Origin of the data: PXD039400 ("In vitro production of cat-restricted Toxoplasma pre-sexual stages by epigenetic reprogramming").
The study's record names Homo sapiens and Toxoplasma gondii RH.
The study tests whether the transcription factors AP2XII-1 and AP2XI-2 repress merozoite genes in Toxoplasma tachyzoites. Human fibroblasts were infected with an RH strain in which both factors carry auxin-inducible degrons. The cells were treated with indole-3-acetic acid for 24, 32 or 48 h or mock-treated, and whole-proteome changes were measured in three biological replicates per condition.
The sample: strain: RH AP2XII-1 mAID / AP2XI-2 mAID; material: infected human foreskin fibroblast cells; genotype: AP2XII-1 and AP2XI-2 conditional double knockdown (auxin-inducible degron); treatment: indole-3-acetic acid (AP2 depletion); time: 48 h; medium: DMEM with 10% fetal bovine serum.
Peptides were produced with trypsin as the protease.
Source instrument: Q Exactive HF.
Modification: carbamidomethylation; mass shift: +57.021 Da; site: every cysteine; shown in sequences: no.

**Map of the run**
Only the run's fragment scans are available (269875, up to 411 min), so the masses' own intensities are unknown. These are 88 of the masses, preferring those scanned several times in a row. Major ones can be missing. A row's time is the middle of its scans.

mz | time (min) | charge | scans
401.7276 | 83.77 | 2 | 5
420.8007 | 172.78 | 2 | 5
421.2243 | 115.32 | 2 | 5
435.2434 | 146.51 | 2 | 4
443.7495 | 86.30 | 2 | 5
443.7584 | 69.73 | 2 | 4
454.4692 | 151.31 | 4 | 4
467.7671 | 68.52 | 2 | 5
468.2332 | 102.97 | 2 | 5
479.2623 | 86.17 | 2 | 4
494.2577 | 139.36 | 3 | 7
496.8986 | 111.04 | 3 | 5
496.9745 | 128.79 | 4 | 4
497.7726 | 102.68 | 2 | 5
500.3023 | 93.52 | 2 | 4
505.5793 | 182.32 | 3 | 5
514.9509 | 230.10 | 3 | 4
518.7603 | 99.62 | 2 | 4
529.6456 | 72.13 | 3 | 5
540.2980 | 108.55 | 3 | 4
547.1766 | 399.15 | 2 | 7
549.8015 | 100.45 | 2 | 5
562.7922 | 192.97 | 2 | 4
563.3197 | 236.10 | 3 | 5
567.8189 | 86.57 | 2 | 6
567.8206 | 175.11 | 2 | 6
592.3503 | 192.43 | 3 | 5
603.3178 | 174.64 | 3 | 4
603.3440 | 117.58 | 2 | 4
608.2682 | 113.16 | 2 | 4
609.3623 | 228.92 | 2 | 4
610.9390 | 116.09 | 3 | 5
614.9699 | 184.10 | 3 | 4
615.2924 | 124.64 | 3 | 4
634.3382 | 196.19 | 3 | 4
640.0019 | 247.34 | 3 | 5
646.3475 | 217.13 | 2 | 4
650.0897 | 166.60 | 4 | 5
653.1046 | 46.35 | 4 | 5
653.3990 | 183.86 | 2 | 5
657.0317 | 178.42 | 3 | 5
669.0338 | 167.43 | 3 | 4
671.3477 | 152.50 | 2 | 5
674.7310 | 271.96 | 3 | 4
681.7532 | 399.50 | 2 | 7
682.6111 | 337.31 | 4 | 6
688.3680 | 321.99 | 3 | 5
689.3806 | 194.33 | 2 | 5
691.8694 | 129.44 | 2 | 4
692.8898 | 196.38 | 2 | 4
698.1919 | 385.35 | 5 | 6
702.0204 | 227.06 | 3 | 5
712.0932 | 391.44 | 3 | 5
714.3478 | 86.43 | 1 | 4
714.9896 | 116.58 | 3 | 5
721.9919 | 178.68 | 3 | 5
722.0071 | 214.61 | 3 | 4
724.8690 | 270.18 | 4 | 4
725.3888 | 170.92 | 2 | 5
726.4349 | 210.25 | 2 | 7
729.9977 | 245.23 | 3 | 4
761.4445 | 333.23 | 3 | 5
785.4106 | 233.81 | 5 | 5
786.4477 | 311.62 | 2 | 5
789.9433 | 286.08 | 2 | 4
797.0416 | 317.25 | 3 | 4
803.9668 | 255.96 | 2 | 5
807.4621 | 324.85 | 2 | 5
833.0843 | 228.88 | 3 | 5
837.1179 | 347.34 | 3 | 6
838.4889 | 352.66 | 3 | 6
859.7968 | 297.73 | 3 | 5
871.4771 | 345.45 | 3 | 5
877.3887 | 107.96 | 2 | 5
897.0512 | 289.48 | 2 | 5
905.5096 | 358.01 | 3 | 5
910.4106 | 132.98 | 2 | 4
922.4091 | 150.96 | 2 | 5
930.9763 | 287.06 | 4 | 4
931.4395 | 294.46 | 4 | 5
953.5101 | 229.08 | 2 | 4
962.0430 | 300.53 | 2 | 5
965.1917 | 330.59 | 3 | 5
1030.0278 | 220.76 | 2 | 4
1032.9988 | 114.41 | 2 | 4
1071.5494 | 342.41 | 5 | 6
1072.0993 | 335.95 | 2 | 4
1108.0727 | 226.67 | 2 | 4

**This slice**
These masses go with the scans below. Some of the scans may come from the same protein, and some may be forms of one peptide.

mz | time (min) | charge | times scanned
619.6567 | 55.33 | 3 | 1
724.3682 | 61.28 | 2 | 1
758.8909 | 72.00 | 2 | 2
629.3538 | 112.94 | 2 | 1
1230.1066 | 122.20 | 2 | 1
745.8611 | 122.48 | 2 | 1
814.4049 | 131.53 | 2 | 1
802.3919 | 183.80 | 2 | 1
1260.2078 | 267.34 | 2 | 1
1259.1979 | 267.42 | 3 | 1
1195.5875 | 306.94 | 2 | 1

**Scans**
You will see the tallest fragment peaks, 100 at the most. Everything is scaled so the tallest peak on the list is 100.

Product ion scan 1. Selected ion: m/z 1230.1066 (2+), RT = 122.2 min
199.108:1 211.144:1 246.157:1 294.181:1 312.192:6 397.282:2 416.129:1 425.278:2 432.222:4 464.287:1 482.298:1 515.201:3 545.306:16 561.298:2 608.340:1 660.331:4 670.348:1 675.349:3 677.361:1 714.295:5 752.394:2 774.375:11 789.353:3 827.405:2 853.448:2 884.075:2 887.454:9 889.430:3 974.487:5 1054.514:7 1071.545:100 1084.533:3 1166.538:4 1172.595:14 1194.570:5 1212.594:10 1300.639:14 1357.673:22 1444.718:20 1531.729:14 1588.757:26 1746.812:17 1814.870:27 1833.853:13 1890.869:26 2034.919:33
Fragment assignments: y2 +AR (246.157), y4 +GE (432.222), y5 +L (545.306), y6 +D (660.331), y7 +N (774.375), y8 +L (887.454), y9 +S (974.487), y10 +P (1071.545), y11 +T (1172.595), y13 +AG (1300.639), y14 +G (1357.673), y15 +S (1444.718), y16 +S (1531.729), y17 +G (1588.757), y19 +GT (1746.812), y20 +S (1833.853), y21 +G (1890.869), y23 +GS (2034.919), b2 +TP (199.108), b3 +L (312.192), b4 +L (425.278), b5 +G (482.298), y10-NH3 (1054.514), b3-H2O (294.181), b5-H2O (464.287), b7-H2O (608.340), b9-H2O (752.394), b10-H2O (853.448), b13-H2O (1084.533), b15-H2O (1212.594), a4 (397.282), int(PL) (211.144)
Call: TPLLGSGSGTGSSGAGTPSLNDLGEAR (firm)
From: Putative U5 snRNP-associated subunit (BN1205_044160, V5BCT2, Toxoplasma gondii)

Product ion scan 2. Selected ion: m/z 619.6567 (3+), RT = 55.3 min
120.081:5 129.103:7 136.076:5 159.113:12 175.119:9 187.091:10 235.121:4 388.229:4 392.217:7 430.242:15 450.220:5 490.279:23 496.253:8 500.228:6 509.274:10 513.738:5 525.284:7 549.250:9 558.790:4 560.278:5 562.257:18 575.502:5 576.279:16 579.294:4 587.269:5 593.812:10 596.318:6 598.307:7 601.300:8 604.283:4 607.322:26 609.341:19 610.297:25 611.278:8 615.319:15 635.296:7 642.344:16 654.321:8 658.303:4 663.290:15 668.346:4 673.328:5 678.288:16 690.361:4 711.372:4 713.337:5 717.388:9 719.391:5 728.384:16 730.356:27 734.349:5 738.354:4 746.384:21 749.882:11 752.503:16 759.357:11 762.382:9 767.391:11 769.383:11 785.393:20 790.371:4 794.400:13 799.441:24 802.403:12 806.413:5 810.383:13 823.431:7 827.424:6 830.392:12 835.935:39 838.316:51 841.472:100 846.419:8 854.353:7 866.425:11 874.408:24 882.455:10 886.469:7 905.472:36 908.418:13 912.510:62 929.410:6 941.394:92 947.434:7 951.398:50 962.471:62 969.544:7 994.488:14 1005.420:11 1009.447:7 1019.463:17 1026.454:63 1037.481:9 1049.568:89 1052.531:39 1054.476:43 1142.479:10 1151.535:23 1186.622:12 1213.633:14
Fragment assignments: y1 +R (175.119), y4 +AAA (388.229), y8 (841.472), y9 +A (912.510), y10 +H (1049.568), y10²⁺ (525.284), y11 +H (1186.622), y11²⁺ (593.812), y12²⁺ +P (642.344), y14²⁺ +TN (749.882), y15²⁺ +A (785.393), y16²⁺ +T (835.935), b16²⁺ (806.413), y16-NH3²⁺ (827.424), b7-NH3 (654.321), b8-H2O (790.371), b10-NH3²⁺ (500.228), b15-NH3²⁺ (762.382), a2 (159.113), int(PGWIAA) (596.318)
Call: SVTATNPHHAPGWIAAAR (firm)
From: Putative U5 snRNP-associated subunit (BN1205_044160, V5BCT2, Toxoplasma gondii)
Apparently also in the isolation window: EGVLCEENMR/2 at m/z 618.77, with y4 (549.250), y5 (678.288), y6 (838.316), y7 (951.398)

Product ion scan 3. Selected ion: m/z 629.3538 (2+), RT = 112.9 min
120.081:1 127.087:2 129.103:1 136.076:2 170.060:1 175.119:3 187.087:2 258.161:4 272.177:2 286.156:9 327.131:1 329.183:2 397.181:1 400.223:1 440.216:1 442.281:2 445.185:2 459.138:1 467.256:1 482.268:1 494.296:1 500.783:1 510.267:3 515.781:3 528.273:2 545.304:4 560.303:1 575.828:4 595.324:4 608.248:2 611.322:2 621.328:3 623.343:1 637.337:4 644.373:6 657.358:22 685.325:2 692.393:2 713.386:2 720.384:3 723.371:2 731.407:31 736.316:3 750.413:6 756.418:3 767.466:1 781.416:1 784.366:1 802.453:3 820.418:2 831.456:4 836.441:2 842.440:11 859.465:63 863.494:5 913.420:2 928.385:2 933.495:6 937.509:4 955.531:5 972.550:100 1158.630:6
Fragment assignments: y1 +R (175.119), y4 +QLE (545.304), y5 +V (644.373), y6 +S (731.407), y7 +Q (859.465), y8 +I (972.550), y9 +W (1158.630), b2 +VW (286.156), y3-NH3 (400.223), y4-NH3 (528.273), y7-NH3 (842.440), y8-NH3 (955.531), b4-NH3 (510.267), b8-NH3 (937.509), a2 (258.161), int(IQS) (329.183)
Call: VWIQSVQLER (firm)
From: Putative U5 snRNP-associated subunit (BN1205_044160, V5BCT2, Toxoplasma gondii)

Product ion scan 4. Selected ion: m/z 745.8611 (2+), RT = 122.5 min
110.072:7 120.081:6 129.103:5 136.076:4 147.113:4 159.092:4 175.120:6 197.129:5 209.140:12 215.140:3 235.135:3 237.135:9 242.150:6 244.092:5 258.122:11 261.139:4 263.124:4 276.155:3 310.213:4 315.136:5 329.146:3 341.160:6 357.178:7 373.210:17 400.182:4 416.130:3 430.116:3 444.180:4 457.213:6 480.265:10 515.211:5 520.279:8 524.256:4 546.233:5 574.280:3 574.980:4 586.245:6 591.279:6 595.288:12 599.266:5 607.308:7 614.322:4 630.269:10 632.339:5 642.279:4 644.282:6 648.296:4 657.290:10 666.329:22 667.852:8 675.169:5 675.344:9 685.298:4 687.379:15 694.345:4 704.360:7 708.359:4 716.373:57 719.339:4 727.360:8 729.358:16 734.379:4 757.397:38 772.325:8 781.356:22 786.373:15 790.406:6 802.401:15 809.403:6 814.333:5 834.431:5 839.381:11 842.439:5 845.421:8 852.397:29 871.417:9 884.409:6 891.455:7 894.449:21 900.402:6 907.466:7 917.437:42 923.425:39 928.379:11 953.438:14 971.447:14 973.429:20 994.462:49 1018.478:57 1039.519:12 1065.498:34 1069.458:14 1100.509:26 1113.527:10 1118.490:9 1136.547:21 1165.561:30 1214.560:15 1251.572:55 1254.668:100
Fragment assignments: y1 +K (147.113), y2 +E (276.155), y3 +P (373.210), y4 +F (520.279), y5 +S (607.308), b2 +HV (237.135), b7 (884.409), b8 +S (971.447), y1-H2O (129.103), b8-H2O (953.438), b9-H2O (1100.509), a2 (209.140), immonium H (110.072), immonium F (120.081), immonium W (159.092)
Call: HVSCWTLSFPEK (good)
From: Putative U5 snRNP-associated subunit (BN1205_044160, V5BCT2, Toxoplasma gondii)
Apparently also in the isolation window: LQDAAAAADADWFK/2 at m/z 746.86, with b2 (242.150), b3 (357.178), y3 (480.265), y4 (595.288), y5 (666.329), y6 (781.356), y8 (923.425), y9 (994.462), y10 (1065.498), y11 (1136.547), y12 (1251.572)

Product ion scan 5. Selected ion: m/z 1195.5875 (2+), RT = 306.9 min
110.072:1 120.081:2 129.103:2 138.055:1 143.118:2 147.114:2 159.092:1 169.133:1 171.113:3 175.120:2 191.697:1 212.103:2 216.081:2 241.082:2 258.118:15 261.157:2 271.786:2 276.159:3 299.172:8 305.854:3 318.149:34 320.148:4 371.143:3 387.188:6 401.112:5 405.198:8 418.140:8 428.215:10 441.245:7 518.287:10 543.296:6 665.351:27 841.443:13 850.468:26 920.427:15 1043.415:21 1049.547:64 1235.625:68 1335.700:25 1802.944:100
Fragment assignments: y1 +K (147.114), y2 +E (276.159), y3 +E (405.198), y4 +L (518.287), y5 +F (665.351), y9 (1049.547), y10 +W (1235.625), y16 (1802.944), b2 +AV (171.113), b3 +Q (299.172), b4 +E (428.215), y1-H2O (129.103), y3-H2O (387.188), a2 (143.118), int(PN) (212.103), int(QEC) (418.140), immonium F (120.081), immonium W (159.092)
Call: AVQECPNSGLVWAEAIFLEEK (firm)
From: Putative U5 snRNP-associated subunit (BN1205_044160, V5BCT2, Toxoplasma gondii)

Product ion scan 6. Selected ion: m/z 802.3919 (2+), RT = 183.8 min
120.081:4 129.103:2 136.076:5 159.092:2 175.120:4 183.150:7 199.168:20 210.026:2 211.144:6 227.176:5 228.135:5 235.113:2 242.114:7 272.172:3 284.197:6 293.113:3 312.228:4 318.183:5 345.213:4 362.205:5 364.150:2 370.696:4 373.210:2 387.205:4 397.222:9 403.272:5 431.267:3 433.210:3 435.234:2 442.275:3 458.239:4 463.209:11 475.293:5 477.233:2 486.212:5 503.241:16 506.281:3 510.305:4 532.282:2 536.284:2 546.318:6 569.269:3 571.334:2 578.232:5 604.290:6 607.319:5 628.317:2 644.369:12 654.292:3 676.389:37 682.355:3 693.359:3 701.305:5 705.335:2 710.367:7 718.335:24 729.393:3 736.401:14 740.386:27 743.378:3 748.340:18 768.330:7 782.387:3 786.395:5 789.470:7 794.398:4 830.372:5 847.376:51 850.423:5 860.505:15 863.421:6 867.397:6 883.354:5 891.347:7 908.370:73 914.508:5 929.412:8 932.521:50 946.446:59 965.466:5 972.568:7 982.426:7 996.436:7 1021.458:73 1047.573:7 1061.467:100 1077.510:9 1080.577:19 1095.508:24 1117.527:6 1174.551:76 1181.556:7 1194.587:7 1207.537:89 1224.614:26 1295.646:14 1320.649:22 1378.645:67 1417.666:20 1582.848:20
Fragment assignments: y1 +R (175.120), y3 +CQ (463.209), y4 +D (578.232), y6 +AV (748.340), y7 +C (908.370), y8 +L (1021.458), y9 +W (1207.537), y11 +PL (1417.666), y7-NH3 (891.347), int(PLW) (397.222), int(PLWL) (510.305), immonium W (159.092)
Call: SVPLWLCAVDCQR (firm)
From: Putative U5 snRNP-associated subunit (BN1205_044160, V5BCT2, Toxoplasma gondii)

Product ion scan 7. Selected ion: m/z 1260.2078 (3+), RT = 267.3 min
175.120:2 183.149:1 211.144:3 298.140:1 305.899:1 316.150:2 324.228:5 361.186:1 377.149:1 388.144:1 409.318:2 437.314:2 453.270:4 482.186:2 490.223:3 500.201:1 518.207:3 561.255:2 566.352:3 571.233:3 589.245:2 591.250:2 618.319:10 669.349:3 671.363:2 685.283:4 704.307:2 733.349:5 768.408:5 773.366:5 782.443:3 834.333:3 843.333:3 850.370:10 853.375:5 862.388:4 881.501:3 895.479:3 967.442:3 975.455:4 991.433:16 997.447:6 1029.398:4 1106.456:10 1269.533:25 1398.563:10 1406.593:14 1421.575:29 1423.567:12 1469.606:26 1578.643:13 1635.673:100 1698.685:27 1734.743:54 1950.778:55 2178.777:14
Fragment assignments: y1 +R (175.120), y3 +AD (361.186), y4 +E (490.223), y5 +K (618.319), y6 +D (733.349), y7 +E (862.388), y8 +E (991.433), y9 +D (1106.456), y10 +Y (1269.533), y11 +E (1398.563), y12 +A (1469.606), y14 +ND (1698.685), b3 +SDL (316.150), b5 +SD (518.207), b6 +A (589.245), b8 +NF (850.370), b3-H2O (298.140), b5-H2O (500.201), b6-H2O (571.233), b7-H2O (685.283), a6 (561.255), int(SDAN) (388.144)
Call: SDLSDANFDPFTGYSEALFNDAEYDEEDKEADR picked at isotope +3 (good) / SDLSDANFDPFTGYSEALFN(+0.98)DAEYDEEDKEADR picked at isotope +2 (speculative)
The 1 Da shift has two readings: isotope or deamidation.
From: Putative U5 snRNP-associated subunit (BN1205_044160, V5BCT2, Toxoplasma gondii)

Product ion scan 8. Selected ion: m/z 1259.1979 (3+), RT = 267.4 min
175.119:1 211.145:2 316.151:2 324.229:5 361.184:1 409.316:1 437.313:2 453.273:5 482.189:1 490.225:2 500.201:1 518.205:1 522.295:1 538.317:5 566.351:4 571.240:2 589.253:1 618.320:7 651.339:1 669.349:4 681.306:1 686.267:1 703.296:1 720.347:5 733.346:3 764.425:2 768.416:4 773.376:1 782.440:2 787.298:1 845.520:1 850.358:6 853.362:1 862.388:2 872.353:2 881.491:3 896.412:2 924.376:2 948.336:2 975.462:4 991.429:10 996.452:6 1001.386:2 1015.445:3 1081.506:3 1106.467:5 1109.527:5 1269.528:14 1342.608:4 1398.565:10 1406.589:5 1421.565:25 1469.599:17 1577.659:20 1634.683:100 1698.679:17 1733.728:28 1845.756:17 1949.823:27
Fragment assignments: y1 +R (175.119), y3 +AD (361.184), y4 +E (490.225), y5 +K (618.320), y6 +D (733.346), y7 +E (862.388), y8 +E (991.429), y9 +D (1106.467), y10 +Y (1269.528), y11 +E (1398.565), y12 +A (1469.599), y14 +ND (1698.679), y15 +F (1845.756), y17²⁺ +AL (1015.445), b3 +SDL (316.151), b5 +SD (518.205), b6 +A (589.253), b7 +N (703.296), b8 +F (850.358), b5-H2O (500.201), b6-H2O (571.240), b7-NH3 (686.267), b29-H2O²⁺ (1634.683)
Call: SDLSDANFDPFTGYSEALFNDAEYDEEDKEADR (firm)
From: Putative U5 snRNP-associated subunit (BN1205_044160, V5BCT2, Toxoplasma gondii)

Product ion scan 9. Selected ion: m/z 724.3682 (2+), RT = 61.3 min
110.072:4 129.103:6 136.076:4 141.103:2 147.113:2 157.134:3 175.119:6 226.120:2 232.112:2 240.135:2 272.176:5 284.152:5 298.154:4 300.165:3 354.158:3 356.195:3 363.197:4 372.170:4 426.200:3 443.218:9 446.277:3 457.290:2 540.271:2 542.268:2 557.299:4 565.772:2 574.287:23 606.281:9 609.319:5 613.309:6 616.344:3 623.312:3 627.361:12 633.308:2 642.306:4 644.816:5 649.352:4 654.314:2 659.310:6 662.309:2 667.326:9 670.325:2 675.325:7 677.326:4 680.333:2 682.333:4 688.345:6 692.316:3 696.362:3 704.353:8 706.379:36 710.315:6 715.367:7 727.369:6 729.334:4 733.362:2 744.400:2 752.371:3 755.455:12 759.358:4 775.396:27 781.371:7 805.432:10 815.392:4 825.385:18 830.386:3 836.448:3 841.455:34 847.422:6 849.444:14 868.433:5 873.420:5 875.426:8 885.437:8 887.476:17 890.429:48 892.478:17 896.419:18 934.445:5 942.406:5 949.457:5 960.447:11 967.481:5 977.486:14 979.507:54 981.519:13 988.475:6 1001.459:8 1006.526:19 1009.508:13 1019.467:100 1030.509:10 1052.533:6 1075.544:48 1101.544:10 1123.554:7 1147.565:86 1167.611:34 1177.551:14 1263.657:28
Fragment assignments: y1 +R (175.119), y4 +ALS (446.277), y6 +EE (704.353), y7 +A (775.396), y8 +D (890.429), y9 +E (1019.467), y10 +K (1147.565), y10²⁺ (574.287), y11²⁺ +W (667.326), b2 +IW (300.165), b4 +KE (557.299), b8 (1001.459), y10-NH3²⁺ (565.772), b5-H2O (654.314), a2 (272.176), int(EEAL) (443.218)
Call: IWKEDAEEALSR picked at isotope +1 (firm)
From: Putative U5 snRNP-associated subunit (BN1205_044160, V5BCT2, Toxoplasma gondii)

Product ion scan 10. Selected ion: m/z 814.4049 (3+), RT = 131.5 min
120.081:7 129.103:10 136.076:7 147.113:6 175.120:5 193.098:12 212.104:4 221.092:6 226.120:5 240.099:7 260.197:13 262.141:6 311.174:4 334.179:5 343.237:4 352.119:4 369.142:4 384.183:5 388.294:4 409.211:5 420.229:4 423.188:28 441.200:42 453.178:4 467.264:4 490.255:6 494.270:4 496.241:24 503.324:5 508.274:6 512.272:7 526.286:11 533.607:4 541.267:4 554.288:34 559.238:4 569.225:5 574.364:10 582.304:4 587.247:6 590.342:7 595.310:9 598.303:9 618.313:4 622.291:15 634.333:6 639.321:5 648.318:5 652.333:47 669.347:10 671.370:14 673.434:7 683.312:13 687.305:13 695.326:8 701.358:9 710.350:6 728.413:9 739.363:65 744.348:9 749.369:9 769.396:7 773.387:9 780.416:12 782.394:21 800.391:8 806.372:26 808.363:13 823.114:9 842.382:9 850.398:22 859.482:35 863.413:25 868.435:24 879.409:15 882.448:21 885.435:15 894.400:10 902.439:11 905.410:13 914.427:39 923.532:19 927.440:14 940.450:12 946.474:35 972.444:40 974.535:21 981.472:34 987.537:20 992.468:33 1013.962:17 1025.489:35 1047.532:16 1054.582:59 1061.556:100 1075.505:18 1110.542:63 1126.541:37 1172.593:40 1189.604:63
Fragment assignments: y1 +K (147.113), y3 +IK (388.294), y4 +D (503.324), y5 +A (574.364), y6 +V (673.434), y8 +AD (859.482), y9 +D (974.535), y10 +S (1061.556), y11 +Q (1189.604), y11²⁺ (595.310), y17²⁺ (946.474), b2 +GY (221.092), b3 +L (334.179), y1-H2O (129.103), y11-NH3 (1172.593), b10-CH4SO (1075.505), a2 (193.098), immonium Y (136.076)
Call: GYLTDLNSM(+15.99)QLQSDADVADIKK (firm)
From: Putative U5 snRNP-associated subunit (BN1205_044160, V5BCT2, Toxoplasma gondii)

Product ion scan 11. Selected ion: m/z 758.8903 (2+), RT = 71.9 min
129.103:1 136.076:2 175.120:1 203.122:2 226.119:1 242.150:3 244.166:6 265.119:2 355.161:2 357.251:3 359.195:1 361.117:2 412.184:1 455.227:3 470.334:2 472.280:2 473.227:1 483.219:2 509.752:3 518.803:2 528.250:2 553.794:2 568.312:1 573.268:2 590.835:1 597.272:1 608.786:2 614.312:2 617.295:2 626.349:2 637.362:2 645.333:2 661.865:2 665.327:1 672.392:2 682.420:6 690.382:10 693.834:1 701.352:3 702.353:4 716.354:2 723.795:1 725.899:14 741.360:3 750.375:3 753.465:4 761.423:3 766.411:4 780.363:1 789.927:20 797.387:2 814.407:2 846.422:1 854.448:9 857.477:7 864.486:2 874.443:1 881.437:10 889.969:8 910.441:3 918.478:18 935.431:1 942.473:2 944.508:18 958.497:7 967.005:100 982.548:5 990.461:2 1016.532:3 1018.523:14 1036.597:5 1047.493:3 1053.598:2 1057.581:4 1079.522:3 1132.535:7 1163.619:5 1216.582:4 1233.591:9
Fragment assignments: y2 +PK (244.166), y3 +D (359.195), y4 +I (472.280), y6 +TV (672.392), y8 +GQ (857.477), y9 +S (944.508), y10 +L (1057.581), b5 (573.268), y1-H2O (129.103), a2 (203.122), parent-NH3²⁺ (750.375)
Call: VMDNLSGQTVIDPK (good)
From: Putative U5 snRNP-associated subunit (BN1205_044160, V5BCT2, Toxoplasma gondii)
Apparently also in the isolation window: IGITNHDEYSLVR/2 at m/z 758.89, with y1 (175.120), y6 (766.411), y7 (881.437), y9 (1132.535), y10 (1233.591)

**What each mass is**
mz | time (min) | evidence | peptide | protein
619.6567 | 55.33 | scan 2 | SVTATNPHHAPGWIAAAR | Putative U5 snRNP-associated subunit (V5BCT2)
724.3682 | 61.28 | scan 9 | IWKEDAEEALSR picked at isotope +1 | Putative U5 snRNP-associated subunit (V5BCT2)
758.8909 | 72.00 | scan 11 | VMDNLSGQTVIDPK | Putative U5 snRNP-associated subunit (V5BCT2)
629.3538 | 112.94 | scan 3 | VWIQSVQLER | Putative U5 snRNP-associated subunit (V5BCT2)
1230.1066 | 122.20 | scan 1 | TPLLGSGSGTGSSGAGTPSLNDLGEAR | Putative U5 snRNP-associated subunit (V5BCT2)
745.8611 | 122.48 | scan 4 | HVSCWTLSFPEK | Putative U5 snRNP-associated subunit (V5BCT2)
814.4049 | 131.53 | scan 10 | GYLTDLNSM(+15.99)QLQSDADVADIKK | Putative U5 snRNP-associated subunit (V5BCT2)
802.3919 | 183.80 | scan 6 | SVPLWLCAVDCQR | Putative U5 snRNP-associated subunit (V5BCT2)
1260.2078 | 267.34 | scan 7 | SDLSDANFDPFTGYSEALFNDAEYDEEDKEADR picked at isotope +3 | Putative U5 snRNP-associated subunit (V5BCT2)
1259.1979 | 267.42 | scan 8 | SDLSDANFDPFTGYSEALFNDAEYDEEDKEADR | Putative U5 snRNP-associated subunit (V5BCT2)
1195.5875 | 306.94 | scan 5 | AVQECPNSGLVWAEAIFLEEK | Putative U5 snRNP-associated subunit (V5BCT2)

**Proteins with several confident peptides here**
- Scans 1, 2, 3, 4, 5, 6, 7, 8, 9, 10 and 11: 10 peptides of Putative U5 snRNP-associated subunit (BN1205_044160, V5BCT2, Toxoplasma gondii). These scans cover residues 125-157, 287-313, 324-359, 366-383, 608-619, 743-752, 811-823, 872-892 and 988-999 of its 1113 residues.